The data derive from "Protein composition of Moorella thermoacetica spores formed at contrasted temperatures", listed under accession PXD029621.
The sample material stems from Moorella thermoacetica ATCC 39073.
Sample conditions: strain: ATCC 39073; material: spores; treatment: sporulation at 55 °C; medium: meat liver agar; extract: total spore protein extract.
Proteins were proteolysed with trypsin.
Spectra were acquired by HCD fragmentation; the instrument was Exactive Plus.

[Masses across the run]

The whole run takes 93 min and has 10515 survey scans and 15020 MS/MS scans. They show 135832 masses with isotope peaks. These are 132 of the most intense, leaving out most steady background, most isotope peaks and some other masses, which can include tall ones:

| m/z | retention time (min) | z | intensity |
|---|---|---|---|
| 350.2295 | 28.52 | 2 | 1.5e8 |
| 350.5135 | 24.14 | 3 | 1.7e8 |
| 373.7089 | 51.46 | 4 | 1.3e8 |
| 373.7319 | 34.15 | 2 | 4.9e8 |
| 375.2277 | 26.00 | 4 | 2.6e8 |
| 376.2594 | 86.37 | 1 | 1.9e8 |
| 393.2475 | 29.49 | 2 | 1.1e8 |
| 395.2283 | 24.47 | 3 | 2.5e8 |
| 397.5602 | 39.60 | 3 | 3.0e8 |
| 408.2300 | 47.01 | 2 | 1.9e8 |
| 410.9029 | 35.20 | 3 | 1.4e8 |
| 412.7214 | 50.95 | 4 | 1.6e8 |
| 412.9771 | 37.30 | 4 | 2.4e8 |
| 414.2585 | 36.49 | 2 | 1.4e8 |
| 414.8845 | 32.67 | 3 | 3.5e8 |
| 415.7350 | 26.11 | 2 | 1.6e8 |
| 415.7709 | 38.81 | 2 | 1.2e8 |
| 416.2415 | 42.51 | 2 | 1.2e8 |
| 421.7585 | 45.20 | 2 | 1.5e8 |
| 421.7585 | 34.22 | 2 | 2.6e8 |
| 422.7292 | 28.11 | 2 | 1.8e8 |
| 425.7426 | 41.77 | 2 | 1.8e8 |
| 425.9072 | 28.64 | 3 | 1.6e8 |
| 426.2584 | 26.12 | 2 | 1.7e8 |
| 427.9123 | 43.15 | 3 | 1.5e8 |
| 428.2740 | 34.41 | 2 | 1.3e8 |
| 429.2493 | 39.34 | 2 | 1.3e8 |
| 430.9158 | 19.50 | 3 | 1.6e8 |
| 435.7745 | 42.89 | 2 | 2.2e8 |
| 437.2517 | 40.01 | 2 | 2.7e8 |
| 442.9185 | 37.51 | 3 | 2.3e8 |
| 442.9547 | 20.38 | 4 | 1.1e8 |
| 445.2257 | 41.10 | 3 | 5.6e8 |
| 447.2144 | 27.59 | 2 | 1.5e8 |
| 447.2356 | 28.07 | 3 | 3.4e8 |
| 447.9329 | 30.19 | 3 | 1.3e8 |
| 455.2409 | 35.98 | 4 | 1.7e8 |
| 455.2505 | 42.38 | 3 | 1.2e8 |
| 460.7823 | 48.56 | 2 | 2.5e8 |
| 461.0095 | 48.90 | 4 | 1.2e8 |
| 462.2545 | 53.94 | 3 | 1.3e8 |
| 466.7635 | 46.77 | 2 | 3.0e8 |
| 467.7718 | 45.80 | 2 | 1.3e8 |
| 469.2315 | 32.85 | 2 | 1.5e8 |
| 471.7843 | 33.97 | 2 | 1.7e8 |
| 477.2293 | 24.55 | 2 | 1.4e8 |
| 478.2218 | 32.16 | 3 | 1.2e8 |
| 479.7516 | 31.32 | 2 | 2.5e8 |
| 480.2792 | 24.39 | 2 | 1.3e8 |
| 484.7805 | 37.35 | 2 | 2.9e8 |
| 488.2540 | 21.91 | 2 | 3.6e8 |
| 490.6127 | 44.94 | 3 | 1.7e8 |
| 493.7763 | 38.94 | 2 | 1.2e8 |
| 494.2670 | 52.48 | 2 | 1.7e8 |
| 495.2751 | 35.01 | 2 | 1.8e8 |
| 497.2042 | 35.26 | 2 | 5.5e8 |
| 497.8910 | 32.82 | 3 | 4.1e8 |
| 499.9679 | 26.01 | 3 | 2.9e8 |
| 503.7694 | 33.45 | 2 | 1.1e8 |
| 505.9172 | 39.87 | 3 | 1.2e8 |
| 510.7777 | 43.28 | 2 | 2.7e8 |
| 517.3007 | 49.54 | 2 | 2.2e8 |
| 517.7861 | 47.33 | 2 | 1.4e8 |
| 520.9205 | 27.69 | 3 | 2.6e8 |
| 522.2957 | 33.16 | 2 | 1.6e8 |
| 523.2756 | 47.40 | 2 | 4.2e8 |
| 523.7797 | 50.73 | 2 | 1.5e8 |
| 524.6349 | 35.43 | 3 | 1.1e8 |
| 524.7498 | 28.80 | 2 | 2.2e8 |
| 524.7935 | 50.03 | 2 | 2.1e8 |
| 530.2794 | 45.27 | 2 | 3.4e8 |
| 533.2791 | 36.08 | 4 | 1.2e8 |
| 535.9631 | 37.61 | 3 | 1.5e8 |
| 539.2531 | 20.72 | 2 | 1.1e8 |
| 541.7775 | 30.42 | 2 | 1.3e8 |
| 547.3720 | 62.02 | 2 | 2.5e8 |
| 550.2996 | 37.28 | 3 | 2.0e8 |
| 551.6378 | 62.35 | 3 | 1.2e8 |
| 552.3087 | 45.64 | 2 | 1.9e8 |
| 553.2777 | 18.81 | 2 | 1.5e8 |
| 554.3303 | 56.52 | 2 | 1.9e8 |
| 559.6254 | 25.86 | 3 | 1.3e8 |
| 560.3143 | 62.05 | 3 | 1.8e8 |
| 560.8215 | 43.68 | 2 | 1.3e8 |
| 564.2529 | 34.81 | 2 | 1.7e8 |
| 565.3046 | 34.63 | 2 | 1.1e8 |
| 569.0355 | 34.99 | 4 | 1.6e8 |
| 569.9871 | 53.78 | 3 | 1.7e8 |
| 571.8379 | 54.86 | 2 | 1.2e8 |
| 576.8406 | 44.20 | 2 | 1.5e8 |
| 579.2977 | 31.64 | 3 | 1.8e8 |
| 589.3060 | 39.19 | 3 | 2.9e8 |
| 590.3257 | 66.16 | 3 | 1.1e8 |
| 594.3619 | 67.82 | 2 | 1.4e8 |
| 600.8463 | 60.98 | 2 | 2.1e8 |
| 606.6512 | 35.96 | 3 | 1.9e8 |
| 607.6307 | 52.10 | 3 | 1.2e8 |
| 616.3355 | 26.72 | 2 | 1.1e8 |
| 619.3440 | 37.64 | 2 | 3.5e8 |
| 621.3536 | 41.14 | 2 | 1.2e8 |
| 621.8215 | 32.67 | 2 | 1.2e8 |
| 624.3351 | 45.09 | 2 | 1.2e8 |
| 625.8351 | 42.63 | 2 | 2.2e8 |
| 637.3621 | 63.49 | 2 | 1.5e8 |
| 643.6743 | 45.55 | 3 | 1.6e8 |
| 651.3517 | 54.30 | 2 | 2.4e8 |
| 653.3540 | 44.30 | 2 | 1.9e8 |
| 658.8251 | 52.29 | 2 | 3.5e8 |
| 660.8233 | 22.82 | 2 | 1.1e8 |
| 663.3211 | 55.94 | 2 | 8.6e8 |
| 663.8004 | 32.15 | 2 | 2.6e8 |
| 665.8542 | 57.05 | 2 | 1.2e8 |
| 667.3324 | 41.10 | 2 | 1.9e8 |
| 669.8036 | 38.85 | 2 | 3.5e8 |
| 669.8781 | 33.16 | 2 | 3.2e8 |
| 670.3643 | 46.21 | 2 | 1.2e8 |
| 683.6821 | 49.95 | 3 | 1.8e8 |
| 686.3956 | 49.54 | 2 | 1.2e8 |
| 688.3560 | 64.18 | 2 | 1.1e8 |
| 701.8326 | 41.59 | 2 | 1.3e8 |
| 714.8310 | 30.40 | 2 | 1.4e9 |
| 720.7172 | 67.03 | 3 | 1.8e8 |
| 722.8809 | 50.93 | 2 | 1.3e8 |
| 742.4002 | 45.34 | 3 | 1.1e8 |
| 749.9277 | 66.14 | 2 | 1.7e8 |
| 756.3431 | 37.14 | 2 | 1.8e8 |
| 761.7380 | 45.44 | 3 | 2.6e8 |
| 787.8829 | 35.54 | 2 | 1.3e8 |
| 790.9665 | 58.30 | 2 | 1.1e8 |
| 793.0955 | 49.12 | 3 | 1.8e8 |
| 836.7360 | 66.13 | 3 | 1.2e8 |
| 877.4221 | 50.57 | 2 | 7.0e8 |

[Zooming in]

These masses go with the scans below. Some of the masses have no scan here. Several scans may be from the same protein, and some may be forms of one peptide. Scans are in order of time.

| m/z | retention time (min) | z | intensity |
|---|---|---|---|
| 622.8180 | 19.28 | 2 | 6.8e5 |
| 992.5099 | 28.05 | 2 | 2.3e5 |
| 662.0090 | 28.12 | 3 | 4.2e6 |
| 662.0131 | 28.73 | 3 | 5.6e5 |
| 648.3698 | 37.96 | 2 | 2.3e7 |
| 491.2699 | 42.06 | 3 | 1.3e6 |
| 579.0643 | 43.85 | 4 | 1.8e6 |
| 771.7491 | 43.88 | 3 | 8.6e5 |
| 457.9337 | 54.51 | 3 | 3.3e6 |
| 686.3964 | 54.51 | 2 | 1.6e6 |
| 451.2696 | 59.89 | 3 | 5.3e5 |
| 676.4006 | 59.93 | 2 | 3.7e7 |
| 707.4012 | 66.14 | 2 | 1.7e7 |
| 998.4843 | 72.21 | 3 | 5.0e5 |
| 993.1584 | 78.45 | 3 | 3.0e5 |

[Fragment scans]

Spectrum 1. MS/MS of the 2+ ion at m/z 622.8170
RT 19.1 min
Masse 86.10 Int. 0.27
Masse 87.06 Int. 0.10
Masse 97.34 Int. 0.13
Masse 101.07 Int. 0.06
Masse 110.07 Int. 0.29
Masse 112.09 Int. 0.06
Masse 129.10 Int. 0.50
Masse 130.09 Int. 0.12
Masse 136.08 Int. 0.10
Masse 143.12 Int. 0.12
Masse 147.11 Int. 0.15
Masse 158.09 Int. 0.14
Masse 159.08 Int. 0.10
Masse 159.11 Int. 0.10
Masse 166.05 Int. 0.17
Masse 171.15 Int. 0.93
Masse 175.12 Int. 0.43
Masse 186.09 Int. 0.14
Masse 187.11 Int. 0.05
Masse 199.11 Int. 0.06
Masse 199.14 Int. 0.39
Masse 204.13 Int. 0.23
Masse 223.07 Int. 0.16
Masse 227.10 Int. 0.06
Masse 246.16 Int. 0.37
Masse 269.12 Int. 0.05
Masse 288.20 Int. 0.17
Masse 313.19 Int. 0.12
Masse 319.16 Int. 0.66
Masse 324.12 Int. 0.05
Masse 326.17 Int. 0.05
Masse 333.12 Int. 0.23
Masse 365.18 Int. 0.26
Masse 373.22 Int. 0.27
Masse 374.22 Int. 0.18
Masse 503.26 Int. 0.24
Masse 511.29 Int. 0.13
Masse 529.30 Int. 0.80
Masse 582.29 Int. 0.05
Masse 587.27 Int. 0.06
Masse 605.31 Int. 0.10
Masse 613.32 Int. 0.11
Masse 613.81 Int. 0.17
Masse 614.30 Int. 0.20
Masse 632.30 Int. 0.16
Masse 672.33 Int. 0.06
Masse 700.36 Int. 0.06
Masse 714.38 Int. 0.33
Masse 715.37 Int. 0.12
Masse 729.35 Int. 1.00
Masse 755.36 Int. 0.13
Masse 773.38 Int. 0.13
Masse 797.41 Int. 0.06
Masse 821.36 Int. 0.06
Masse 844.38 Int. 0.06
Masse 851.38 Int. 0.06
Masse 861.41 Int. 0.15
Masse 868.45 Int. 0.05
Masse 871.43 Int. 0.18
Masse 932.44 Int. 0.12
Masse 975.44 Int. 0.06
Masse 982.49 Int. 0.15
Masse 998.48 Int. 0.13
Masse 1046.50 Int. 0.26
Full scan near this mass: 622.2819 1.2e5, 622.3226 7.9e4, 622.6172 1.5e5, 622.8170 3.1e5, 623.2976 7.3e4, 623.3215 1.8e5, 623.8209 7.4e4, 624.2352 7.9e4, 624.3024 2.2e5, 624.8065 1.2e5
Match: VVNAM(+15.99)GQPIDGK
Probability correct: 0.99
Fragment ions:
147.11	y1
204.13	y2
319.16	y3
529.30	y5
714.38	y7
861.41	y8
932.44	y9
1046.50	y10
199.14	b2
313.19	b3
129.10	y1-H2O
130.09	y1-NH3
187.11	y2-NH3
511.29	y5-H2O
797.41	y8-CH4SO
844.38	y8-NH3
868.45	y9-CH4SO
982.49	y10-CH4SO
171.15	a2
613.81	prec-H2O++
614.30	prec-NH3++
158.09	int(NA-CO)
186.09	int(NA)
326.17	int(PID)
333.12	int(NAM(+15.99))
86.10	imm. L/I
87.06	imm. N
101.07	imm. Q
Probable second peptide in the scan: VSEREATM(+15.99)TDPEEAQR [z=3] - y1 175.12, y3 374.22, y4 503.26, y5 632.30, b6 672.33, y6 729.35, b7 773.38

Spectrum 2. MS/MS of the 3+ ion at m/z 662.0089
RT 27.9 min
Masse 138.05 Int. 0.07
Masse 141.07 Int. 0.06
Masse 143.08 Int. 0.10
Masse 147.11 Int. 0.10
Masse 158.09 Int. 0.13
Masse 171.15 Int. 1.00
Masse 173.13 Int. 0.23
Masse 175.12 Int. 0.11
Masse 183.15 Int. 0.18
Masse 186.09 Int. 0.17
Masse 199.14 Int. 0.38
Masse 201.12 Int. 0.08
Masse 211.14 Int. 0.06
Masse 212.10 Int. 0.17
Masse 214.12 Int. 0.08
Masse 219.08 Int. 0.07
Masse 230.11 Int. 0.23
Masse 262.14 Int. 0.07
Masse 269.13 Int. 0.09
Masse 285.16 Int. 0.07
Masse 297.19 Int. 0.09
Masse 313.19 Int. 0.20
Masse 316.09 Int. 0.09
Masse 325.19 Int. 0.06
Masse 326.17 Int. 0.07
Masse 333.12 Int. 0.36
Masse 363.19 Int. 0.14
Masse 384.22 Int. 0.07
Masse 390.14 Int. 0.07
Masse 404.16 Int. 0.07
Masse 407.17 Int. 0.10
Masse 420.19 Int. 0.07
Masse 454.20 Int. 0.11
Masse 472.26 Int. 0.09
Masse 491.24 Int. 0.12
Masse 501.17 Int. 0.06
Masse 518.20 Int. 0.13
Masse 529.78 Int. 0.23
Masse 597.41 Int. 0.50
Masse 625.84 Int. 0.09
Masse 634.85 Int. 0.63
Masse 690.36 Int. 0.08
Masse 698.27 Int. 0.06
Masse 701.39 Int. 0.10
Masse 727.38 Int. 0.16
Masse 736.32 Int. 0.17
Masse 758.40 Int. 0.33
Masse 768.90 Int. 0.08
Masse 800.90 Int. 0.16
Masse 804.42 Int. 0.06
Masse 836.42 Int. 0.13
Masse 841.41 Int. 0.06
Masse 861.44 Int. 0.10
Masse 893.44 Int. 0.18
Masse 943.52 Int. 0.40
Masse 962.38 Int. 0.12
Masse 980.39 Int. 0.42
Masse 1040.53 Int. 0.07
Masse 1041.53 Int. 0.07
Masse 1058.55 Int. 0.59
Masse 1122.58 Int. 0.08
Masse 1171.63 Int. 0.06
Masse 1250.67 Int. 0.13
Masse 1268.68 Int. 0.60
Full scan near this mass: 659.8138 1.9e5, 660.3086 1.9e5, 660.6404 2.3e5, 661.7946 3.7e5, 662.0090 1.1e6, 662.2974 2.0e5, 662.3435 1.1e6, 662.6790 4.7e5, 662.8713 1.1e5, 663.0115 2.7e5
Compared with scan 1, this peptide measures about 739.39 Da heavier. The peaks in common include scan 1's b2, b3 and y1. Shifted by that mass: that scan's y2 to 943.52 (y9 here), y3 to 1058.55 (y10 here), y5 to 1268.68 (y12 here).
Match: VVNAM(+15.99)GQPIDGKGPIQTDK
Probability correct: 0.99
Fragment ions:
147.11	y1
262.14	y2
363.19	y3
491.24	y4
701.39	y6
758.40	y7
943.52	y9
472.26	y9++
1058.55	y10
529.78	y10++
1171.63	y11
1268.68	y12
634.85	y12++
727.38	y14++
800.90	y15++
836.42	y16++
893.44	y17++
199.14	b2
313.19	b3
384.22	b4
1040.53	y10-H2O
1041.53	y10-NH3
1250.67	y12-H2O
625.84	y12-H2O++
690.36	y13-NH3++
768.90	y15-CH4SO++
804.42	y16-CH4SO++
861.44	y17-CH4SO++
171.15	a2
158.09	int(NA-CO)
183.15	int(PI-CO)
186.09	int(NA)
211.14	int(PI)
212.10	int(QT-H2O)
214.12	int(VN)
219.08	int(AM(+15.99))
230.11	int(QT)
285.16	int(VNA)
326.17	int(PID)
333.12	int(NAM(+15.99))
390.14	int(NAM(+15.99)G)
404.16	int(AM(+15.99)GQ)

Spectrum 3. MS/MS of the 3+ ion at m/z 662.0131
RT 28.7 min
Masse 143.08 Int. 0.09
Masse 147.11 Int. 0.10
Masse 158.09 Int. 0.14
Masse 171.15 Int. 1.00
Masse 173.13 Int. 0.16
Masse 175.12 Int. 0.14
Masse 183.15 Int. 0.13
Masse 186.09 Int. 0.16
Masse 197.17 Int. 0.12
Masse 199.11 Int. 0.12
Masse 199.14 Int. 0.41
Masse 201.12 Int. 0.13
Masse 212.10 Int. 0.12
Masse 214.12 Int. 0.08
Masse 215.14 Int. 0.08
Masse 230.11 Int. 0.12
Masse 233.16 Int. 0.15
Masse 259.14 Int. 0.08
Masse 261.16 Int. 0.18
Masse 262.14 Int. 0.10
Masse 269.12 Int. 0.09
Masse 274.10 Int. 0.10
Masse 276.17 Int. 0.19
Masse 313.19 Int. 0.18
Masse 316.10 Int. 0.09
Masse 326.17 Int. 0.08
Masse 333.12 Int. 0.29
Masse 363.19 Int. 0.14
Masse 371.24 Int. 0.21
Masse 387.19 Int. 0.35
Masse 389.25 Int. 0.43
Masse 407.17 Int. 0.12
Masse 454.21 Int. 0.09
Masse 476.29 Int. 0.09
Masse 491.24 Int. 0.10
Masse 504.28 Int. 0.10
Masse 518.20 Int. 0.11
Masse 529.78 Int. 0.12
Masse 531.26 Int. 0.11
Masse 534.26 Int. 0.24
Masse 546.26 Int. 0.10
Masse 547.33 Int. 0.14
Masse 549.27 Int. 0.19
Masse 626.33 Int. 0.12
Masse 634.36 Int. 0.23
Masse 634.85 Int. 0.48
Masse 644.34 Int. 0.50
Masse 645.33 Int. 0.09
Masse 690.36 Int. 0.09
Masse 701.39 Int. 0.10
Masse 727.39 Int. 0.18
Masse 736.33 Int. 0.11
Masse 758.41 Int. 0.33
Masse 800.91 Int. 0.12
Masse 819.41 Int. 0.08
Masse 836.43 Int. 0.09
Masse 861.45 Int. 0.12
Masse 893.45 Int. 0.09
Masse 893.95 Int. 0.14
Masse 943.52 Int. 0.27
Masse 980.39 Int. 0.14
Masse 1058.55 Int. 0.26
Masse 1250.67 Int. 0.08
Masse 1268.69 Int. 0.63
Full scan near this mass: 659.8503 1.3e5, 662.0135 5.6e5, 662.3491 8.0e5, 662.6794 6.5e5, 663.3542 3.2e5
Same precursor as scan 2. Shared peaks include that scan's y10, y10++, y12, y12++, y14++, y15++, y16++ and y17++.
Match: VVNAM(+15.99)GQPIDGKGPIQTDK
Probability correct: 0.99
Fragment ions:
147.11	y1
262.14	y2
363.19	y3
491.24	y4
701.39	y6
758.41	y7
943.52	y9
1058.55	y10
529.78	y10++
1268.69	y12
634.85	y12++
727.39	y14++
800.91	y15++
836.43	y16++
893.45	y17++
199.14	b2
313.19	b3
531.26	b5
1250.67	y12-H2O
626.33	y12-NH3++
690.36	y13-NH3++
861.45	y17-CH4SO++
171.15	a2
158.09	int(NA-CO)
186.09	int(NA)
212.10	int(QT-H2O)
214.12	int(VN)
230.11	int(QT)
326.17	int(PID)
333.12	int(NAM(+15.99))
893.95	y17++ M+1

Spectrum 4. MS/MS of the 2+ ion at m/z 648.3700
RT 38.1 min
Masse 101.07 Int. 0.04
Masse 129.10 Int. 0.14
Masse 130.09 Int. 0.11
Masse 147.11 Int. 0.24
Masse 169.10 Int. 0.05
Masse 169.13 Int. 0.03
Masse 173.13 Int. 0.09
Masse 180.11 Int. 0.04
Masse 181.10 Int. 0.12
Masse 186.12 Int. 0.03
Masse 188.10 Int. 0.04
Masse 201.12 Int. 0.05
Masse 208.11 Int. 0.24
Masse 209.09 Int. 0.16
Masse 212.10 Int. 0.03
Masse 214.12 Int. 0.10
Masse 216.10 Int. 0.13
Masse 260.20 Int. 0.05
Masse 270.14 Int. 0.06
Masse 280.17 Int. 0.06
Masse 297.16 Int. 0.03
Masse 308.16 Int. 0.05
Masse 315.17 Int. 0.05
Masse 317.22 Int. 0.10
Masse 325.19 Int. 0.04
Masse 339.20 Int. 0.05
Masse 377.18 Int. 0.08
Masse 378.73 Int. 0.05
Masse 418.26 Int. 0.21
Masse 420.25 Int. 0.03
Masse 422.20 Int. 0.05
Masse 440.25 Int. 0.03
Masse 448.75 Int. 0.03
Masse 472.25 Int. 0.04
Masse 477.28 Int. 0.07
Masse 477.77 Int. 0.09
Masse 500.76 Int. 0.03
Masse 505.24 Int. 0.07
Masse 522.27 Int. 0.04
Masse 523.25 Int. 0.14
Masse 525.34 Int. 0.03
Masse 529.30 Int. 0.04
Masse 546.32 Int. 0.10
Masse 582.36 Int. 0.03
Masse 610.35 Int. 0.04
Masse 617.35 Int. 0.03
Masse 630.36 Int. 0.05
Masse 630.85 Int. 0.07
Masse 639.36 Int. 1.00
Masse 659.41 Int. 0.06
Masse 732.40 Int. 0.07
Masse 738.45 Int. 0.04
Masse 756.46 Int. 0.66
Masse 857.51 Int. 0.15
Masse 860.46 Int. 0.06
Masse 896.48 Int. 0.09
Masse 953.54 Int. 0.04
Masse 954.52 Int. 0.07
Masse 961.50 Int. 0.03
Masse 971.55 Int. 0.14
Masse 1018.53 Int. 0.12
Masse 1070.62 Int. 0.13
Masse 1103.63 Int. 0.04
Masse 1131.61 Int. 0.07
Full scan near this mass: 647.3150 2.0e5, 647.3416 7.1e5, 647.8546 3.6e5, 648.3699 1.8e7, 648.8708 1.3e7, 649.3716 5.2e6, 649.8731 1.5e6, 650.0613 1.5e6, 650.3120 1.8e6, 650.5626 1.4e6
Match: QPVNTPLQTGLK
Probability correct: 0.99
Fragment ions:
147.11	y1
260.20	y2
317.22	y3
418.26	y4
546.32	y5
659.41	y6
756.46	y7
378.73	y7++
857.51	y8
971.55	y9
1070.62	y10
325.19	b3
129.10	y1-H2O
130.09	y1-NH3
529.30	y5-NH3
738.45	y7-H2O
420.25	y8-H2O++
953.54	y9-H2O
954.52	y9-NH3
477.28	y9-H2O++
477.77	y9-NH3++
208.11	b2-H2O
209.09	b2-NH3
308.16	b3-NH3
522.27	b5-H2O
523.25	b5-NH3
732.40	b7-H2O
860.46	b8-H2O
961.50	b9-H2O
1018.53	b10-H2O
1131.61	b11-H2O
101.07	a1
639.36	prec-H2O++
186.12	int(VN-CO)
188.10	int(NT-CO)
214.12	int(VN)
216.10	int(NT)
297.16	int(VNT-H2O)
315.17	int(VNT)
339.20	int(PLQ)
440.25	int(TPLQ)
610.35	int(PLQTGL)

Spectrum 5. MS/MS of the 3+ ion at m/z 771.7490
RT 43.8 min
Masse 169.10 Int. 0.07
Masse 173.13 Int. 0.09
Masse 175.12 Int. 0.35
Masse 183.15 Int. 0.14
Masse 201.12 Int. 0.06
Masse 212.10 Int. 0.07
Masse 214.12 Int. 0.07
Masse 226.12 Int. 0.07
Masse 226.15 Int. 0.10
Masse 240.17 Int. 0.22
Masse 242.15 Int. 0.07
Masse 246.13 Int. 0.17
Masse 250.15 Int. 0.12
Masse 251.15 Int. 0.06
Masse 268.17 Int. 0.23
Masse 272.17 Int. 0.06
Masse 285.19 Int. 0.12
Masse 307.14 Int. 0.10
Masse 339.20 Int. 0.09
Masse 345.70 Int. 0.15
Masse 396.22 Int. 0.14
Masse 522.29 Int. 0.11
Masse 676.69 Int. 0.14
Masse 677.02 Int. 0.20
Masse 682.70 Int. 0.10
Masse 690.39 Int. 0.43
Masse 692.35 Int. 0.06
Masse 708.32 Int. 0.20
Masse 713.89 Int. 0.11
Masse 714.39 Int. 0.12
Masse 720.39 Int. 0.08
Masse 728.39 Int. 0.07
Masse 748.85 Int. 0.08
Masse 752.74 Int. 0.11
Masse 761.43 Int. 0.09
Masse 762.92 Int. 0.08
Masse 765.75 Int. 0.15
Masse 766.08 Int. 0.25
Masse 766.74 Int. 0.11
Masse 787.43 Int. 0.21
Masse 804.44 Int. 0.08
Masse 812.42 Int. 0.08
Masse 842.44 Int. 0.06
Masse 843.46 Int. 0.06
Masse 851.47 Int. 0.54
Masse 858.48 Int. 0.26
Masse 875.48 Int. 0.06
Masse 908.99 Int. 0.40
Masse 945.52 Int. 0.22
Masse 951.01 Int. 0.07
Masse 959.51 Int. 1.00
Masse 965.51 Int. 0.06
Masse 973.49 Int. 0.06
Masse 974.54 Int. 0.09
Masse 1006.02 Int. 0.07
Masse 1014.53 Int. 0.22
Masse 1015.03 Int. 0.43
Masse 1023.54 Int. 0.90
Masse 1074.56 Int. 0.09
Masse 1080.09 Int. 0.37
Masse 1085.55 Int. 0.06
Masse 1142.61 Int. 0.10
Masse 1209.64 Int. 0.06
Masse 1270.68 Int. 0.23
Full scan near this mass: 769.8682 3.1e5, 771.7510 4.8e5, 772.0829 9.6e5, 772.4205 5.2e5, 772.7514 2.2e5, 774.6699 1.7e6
Match: GPIQTDKFRPVESPAPGVVYR
Probability correct: 0.99
Fragment ions:
175.12	y1
690.39	y6
345.70	y6++
761.43	y7
858.48	y8
945.52	y9
1074.56	y10
1270.68	y12
713.89	y13++
787.43	y14++
851.47	y15++
908.99	y16++
959.51	y17++
1023.54	y18++
682.70	y18+++
1080.09	y19++
720.39	y19+++
752.74	y20+++
268.17	b3
396.22	b4
522.29	b9++
728.39	b13++
812.42	b15++
951.01	y17-NH3++
1014.53	y18-H2O++
1015.03	y18-NH3++
250.15	b3-H2O
240.17	a3
765.75	prec-H2O+++
766.08	prec-NH3+++
169.10	int(PA)
226.12	int(APG)
242.15	int(IQ)
339.20	int(PIQ)
714.39	y13++ M+1

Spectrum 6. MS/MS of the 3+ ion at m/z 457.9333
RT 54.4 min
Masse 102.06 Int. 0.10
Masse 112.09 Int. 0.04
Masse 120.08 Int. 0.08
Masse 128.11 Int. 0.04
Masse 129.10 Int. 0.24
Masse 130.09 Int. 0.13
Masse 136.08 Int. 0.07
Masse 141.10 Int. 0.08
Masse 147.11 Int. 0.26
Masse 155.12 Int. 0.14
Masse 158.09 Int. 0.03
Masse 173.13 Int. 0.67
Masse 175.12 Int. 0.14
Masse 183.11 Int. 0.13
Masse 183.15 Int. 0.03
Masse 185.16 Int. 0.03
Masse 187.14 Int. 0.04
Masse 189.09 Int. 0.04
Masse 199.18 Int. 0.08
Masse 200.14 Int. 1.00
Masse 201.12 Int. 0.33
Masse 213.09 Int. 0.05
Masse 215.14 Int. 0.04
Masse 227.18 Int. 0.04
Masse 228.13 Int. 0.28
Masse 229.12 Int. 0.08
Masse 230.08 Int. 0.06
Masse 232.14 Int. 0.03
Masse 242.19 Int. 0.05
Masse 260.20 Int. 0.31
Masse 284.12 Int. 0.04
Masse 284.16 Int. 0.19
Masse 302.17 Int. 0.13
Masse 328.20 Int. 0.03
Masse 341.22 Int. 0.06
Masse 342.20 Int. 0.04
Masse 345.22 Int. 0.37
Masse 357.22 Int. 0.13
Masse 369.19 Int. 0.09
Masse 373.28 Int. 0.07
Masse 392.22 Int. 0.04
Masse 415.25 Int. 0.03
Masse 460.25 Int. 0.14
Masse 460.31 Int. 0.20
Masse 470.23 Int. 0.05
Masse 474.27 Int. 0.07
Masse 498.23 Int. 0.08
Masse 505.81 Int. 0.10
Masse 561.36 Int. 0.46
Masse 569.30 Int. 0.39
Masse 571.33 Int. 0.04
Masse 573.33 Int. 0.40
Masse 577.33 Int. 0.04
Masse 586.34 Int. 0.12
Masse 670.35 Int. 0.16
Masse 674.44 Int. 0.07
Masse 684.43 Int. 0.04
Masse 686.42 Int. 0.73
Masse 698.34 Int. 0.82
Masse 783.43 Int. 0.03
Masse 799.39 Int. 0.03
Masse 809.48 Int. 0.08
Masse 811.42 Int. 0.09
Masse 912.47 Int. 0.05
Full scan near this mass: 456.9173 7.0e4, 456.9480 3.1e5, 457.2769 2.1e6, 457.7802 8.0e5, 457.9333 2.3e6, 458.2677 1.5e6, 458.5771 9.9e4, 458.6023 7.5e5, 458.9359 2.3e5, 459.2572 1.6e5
Match: SIRPDEITSILK
Probability correct: 0.99
Fragment ions:
147.11	y1
260.20	y2
373.28	y3
187.14	y3++
460.31	y4
561.36	y5
674.44	y6
586.34	y10++
201.12	b2
357.22	b3
569.30	b5
698.34	b6
811.42	b7
912.47	b8
129.10	y1-H2O
130.09	y1-NH3
242.19	y2-H2O
577.33	y10-H2O++
183.11	b2-H2O
173.13	a2
670.35	a6
783.43	a7
189.09	int(TS)
199.18	int(IL-CO)
213.09	int(PD)
215.14	int(IT)
227.18	int(IL)
284.16	int(ITS-H2O)
302.17	int(ITS)
369.19	int(RPD)
415.25	int(ITSI)
498.23	int(RPDE)
102.06	imm. E
112.09	imm. R-NH3

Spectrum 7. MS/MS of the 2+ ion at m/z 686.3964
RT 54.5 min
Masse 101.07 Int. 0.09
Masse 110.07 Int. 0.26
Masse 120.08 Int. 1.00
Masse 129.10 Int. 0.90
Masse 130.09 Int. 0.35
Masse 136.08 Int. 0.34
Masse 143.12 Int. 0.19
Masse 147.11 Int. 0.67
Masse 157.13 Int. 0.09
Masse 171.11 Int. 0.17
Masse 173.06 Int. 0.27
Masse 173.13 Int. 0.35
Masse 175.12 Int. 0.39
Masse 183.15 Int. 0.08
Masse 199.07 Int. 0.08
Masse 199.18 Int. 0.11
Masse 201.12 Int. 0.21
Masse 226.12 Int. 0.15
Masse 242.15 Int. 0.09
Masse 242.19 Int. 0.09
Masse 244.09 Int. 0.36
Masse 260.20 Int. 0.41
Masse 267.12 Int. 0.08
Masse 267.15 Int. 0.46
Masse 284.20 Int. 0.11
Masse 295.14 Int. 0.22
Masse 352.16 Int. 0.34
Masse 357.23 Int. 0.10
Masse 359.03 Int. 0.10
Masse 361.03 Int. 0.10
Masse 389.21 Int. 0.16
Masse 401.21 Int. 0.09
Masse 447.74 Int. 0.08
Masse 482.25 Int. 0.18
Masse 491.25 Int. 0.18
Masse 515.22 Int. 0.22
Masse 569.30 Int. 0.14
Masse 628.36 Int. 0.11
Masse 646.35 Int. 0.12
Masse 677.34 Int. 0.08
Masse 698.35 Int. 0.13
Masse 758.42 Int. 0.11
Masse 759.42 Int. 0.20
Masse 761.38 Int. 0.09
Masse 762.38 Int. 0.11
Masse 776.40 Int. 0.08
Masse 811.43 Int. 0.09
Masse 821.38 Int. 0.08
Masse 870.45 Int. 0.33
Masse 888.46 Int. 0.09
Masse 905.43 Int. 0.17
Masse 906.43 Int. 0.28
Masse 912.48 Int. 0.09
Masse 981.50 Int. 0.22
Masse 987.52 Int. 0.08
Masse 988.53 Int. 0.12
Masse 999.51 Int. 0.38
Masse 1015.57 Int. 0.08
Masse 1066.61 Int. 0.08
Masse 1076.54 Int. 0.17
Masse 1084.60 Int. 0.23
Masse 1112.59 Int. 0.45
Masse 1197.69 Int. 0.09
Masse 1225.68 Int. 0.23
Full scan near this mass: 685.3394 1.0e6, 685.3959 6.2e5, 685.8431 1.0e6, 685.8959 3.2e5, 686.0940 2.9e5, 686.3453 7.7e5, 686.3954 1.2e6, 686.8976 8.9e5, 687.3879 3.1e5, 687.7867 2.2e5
The same neutral mass as scan 6, in a different charge state and at about the same time. Shared peaks include scan 6's b2, b3, b5, b6, b7, b8, y1 and y2.
Match: SIRPDEITSILK
Probability correct: 0.99
Fragment ions:
147.11	y1
260.20	y2
1015.57	y9
201.12	b2
357.23	b3
569.30	b5
698.35	b6
811.43	b7
912.48	b8
999.51	b9
1112.59	b10
1225.68	b11
129.10	y1-H2O
130.09	y1-NH3
242.19	y2-H2O
447.74	b8-H2O++
981.50	b9-H2O
491.25	b9-H2O++
173.13	a2
1084.60	a10
1197.69	a11

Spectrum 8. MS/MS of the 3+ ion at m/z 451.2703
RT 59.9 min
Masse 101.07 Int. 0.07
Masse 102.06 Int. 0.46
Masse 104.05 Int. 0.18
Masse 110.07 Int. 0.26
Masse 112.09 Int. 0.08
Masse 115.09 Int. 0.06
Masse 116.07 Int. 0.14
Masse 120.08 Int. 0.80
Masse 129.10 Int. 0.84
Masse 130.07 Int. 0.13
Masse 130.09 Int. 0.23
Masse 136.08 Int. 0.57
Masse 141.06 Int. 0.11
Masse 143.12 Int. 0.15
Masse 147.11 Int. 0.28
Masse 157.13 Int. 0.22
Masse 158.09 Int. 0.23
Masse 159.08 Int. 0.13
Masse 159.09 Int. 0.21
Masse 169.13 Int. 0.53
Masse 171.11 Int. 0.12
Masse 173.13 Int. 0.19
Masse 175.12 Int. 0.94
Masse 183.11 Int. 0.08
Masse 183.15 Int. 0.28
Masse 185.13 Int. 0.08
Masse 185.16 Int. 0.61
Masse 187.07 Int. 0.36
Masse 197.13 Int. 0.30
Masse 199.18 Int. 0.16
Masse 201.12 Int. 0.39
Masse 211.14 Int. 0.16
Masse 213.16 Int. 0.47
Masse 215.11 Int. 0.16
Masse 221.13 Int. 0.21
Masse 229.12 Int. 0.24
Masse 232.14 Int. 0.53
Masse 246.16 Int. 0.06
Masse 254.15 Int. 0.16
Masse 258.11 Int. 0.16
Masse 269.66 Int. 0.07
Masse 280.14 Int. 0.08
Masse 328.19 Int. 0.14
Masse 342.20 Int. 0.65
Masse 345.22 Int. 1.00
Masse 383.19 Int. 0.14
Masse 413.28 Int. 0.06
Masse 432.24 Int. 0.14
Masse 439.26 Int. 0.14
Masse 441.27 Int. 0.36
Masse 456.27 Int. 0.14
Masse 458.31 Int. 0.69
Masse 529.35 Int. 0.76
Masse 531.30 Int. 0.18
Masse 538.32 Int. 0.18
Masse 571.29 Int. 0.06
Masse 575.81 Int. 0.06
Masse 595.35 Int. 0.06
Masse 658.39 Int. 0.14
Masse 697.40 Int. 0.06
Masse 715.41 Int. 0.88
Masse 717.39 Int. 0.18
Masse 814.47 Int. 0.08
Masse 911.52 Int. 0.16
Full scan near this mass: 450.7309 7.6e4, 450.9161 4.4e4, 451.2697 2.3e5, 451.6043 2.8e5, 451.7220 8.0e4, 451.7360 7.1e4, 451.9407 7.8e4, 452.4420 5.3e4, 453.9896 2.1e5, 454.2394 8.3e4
Match: IVEVPVGEALIGR
Probability correct: 0.99
Fragment ions:
175.12	y1
232.14	y2
345.22	y3
458.31	y4
529.35	y5
658.39	y6
715.41	y7
911.52	y9
456.27	y9++
213.16	b2
342.20	b3
441.27	b4
538.32	b5
158.09	y1-NH3
215.11	y2-NH3
328.19	y3-NH3
697.40	y7-H2O
185.16	a2
413.28	a4
143.12	int(IG-CO)
157.13	int(AL-CO)
159.08	int(GE-CO)
169.13	int(VP-CO)
171.11	int(IG)
185.13	int(AL)
187.07	int(GE)
197.13	int(VP)
201.12	int(VE-CO)
229.12	int(VE)
254.15	int(PVG)
258.11	int(GEA)
383.19	int(PVGE)
102.06	imm. E
112.09	imm. R-NH3

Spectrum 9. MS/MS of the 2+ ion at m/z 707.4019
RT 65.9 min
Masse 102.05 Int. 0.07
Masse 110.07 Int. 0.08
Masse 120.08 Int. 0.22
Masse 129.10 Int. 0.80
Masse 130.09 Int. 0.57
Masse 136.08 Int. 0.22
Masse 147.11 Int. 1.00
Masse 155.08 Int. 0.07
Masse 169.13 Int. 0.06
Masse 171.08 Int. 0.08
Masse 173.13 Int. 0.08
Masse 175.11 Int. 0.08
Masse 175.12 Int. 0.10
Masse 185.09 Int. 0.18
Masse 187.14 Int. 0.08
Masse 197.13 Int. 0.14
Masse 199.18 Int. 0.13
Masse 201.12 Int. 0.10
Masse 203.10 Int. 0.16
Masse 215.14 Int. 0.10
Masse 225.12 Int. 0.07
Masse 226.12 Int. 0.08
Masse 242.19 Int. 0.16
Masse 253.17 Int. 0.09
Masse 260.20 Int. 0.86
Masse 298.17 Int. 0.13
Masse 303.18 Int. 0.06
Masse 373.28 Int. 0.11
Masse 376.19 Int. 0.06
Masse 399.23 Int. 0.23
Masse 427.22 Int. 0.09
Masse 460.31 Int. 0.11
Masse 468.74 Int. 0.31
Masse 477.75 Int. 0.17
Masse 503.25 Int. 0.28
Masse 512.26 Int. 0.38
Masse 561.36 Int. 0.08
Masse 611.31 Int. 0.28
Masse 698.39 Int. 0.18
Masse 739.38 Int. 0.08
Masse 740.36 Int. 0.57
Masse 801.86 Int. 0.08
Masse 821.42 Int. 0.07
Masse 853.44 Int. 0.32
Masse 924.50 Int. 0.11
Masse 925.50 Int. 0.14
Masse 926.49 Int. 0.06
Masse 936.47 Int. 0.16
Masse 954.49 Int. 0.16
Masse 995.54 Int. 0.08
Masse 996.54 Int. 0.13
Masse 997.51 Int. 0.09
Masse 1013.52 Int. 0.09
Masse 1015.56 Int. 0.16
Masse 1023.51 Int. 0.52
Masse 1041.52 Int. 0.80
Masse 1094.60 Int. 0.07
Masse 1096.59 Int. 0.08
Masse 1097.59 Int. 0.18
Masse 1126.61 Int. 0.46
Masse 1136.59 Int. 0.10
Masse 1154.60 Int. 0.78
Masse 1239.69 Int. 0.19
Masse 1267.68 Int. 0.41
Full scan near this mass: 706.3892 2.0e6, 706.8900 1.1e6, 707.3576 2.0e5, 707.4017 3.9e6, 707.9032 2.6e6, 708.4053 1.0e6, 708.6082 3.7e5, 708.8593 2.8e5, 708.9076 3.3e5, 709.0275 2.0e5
Against scan 7, this peptide measures about 42.01 Da heavier. Recurring here: scan 7's y1, y2 and y9. Shifted by that mass: scan 7's b3 to 399.23, b5 to 611.31, b6 to 740.36, b7 to 853.44, b8 to 954.49.
Match: (+42.01)-SIRPDEITSILK
Probability correct: 0.99
Fragment ions:
147.11	y1
260.20	y2
373.28	y3
460.31	y4
561.36	y5
1015.56	y9
399.23	b3
611.31	b5
740.36	b6
853.44	b7
427.22	b7++
954.49	b8
477.75	b8++
1041.52	b9
1154.60	b10
1267.68	b11
129.10	y1-H2O
130.09	y1-NH3
242.19	y2-H2O
225.12	b2-H2O
936.47	b8-H2O
468.74	b8-H2O++
1023.51	b9-H2O
512.26	b9-H2O++
1136.59	b10-H2O
102.05	a1
215.14	a2
926.49	a8
1013.52	a9
1126.61	a10
1239.69	a11
698.39	prec-H2O++
173.13	int(SI-CO)
201.12	int(SI)

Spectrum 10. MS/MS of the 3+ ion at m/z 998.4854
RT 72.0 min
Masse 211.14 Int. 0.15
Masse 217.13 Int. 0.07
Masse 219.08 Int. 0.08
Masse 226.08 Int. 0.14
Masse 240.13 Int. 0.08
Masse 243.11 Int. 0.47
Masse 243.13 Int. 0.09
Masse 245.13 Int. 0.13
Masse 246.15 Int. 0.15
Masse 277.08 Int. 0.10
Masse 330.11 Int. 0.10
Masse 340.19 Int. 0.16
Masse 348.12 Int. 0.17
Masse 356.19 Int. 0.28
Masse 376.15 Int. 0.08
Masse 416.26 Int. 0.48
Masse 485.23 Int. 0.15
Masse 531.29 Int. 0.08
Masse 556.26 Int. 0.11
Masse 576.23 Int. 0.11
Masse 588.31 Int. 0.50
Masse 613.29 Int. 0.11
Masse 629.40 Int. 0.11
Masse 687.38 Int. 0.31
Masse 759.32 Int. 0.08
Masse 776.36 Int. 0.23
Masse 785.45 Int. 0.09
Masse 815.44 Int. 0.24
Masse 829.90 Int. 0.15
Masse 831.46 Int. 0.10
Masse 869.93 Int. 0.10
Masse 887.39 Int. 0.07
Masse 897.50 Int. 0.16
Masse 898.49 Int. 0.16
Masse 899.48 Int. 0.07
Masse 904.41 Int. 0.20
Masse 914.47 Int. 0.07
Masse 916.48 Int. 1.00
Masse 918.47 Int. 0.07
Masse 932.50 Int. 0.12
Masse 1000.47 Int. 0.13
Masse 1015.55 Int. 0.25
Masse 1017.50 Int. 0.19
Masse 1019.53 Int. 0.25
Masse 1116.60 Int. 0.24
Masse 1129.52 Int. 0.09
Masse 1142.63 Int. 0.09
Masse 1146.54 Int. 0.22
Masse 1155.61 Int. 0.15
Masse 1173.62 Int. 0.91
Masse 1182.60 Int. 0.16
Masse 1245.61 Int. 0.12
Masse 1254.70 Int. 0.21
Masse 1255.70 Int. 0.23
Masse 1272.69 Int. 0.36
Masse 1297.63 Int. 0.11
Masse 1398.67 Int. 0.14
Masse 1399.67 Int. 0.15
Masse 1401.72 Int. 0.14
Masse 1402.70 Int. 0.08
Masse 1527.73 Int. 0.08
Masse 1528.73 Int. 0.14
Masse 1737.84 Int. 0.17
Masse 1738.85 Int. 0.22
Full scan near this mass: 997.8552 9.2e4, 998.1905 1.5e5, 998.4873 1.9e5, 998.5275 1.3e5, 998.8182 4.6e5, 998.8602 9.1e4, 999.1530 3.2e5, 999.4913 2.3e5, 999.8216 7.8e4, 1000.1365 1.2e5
Match: NQIEQYQLEVEM(+15.99)AEVGTVTQVGDGIAR
Probability correct: 0.99
Fragment ions:
246.15	y2
416.26	y4
531.29	y5
588.31	y6
687.38	y7
815.44	y8
916.48	y9
1015.55	y10
1116.60	y11
1173.62	y12
1272.69	y13
1401.72	y14
243.11	b2
356.19	b3
485.23	b4
613.29	b5
776.36	b6
904.41	b7
1017.50	b8
1146.54	b9
1245.61	b10
1155.61	y12-H2O
226.08	b2-NH3
759.32	b6-NH3
887.39	b7-NH3
1000.47	b8-NH3
1129.52	b9-NH3
1528.73	b13-CH4SO
219.08	int(M(+15.99)A)
243.13	int(IE)
277.08	int(EM(+15.99))
330.11	int(EM(+15.99)A-H2O)
348.12	int(EM(+15.99)A)
376.15	int(VEM(+15.99))

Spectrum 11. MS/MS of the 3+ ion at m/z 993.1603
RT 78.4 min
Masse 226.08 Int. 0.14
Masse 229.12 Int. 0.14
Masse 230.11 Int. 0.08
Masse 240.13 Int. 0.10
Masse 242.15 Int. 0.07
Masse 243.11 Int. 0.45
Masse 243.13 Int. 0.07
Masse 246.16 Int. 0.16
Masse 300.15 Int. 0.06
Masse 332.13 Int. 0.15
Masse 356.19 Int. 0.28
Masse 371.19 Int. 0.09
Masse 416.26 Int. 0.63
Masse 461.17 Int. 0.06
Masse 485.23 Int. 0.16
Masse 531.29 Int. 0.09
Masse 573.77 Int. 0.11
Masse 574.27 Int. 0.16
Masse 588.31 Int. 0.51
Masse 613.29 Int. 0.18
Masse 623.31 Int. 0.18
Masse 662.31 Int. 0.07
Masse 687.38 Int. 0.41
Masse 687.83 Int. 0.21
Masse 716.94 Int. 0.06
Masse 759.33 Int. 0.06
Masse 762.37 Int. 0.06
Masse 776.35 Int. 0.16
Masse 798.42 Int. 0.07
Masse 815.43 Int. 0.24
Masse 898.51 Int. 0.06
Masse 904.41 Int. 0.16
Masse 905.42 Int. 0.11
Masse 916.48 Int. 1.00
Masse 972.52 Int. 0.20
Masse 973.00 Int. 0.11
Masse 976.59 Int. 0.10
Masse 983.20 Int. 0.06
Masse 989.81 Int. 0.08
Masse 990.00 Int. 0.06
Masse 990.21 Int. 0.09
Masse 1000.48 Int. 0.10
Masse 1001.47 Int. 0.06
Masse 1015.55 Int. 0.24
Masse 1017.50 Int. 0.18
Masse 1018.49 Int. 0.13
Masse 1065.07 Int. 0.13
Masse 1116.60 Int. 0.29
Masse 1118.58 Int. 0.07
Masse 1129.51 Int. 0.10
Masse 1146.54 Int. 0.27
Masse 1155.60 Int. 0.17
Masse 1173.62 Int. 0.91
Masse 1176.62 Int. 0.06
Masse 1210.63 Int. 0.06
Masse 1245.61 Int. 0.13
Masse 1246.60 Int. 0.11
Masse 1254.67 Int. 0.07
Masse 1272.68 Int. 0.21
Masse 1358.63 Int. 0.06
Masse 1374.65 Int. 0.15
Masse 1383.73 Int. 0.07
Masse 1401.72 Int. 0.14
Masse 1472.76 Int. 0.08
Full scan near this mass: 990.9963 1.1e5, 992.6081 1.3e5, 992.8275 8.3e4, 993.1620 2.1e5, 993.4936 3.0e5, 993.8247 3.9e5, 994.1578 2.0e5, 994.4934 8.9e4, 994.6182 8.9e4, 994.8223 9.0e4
Relative to scan 10, the neutral mass is about 15.98 Da lighter. The peaks in common include scan 10's y7, y8, y9, y10, y11, y12, y13 and y14.
Match: NQIEQYQLEVEMAEVGTVTQVGDGIAR
Probability correct: 0.99
Fragment ions:
246.16	y2
416.26	y4
531.29	y5
588.31	y6
687.38	y7
815.43	y8
916.48	y9
1015.55	y10
1116.60	y11
1173.62	y12
1272.68	y13
1401.72	y14
1472.76	y15
243.11	b2
356.19	b3
485.23	b4
613.29	b5
776.35	b6
904.41	b7
1017.50	b8
1146.54	b9
1245.61	b10
1374.65	b11
798.42	y8-NH3
1155.60	y12-H2O
1254.67	y13-H2O
1383.73	y14-H2O
226.08	b2-NH3
759.33	b6-NH3
1000.48	b8-NH3
1129.51	b9-NH3
229.12	int(EV)
230.11	int(TQ)
242.15	int(QI)
243.13	int(IE)
300.15	int(AEV)
332.13	int(EMA)
371.19	int(QIE)
461.17	int(EMAE)

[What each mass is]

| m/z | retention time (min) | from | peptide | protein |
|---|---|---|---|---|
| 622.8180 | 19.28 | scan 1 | VVNAM(+15.99)GQPIDGK | atpA |
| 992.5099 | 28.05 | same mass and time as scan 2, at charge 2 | VVNAM(+15.99)GQPIDGKGPIQTDK | atpA |
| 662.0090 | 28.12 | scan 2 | VVNAM(+15.99)GQPIDGKGPIQTDK | atpA |
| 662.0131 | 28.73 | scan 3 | VVNAM(+15.99)GQPIDGKGPIQTDK | atpA |
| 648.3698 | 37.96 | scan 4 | QPVNTPLQTGLK | atpA |
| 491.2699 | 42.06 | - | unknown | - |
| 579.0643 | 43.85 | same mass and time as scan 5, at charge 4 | GPIQTDKFRPVESPAPGVVYR | atpA |
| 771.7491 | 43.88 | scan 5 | GPIQTDKFRPVESPAPGVVYR | atpA |
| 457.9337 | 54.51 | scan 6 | SIRPDEITSILK | atpA |
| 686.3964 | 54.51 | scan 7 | SIRPDEITSILK | atpA |
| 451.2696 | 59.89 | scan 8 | IVEVPVGEALIGR | atpA |
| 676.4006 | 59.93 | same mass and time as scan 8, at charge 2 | IVEVPVGEALIGR | atpA |
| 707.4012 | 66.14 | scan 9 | (+42.01)-SIRPDEITSILK | atpA |
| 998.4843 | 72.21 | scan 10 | NQIEQYQLEVEM(+15.99)AEVGTVTQVGDGIAR | atpA |
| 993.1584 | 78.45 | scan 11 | NQIEQYQLEVEMAEVGTVTQVGDGIAR | atpA |

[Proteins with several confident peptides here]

- Scans 1, 2, 3, 4, 5, 6, 7, 8, 9, 10 and 11: 7 peptides of ATP synthase subunit alpha (atpA, Q2RFX7). These scans cover residues 2-40 and 94-151 of its 507 residues.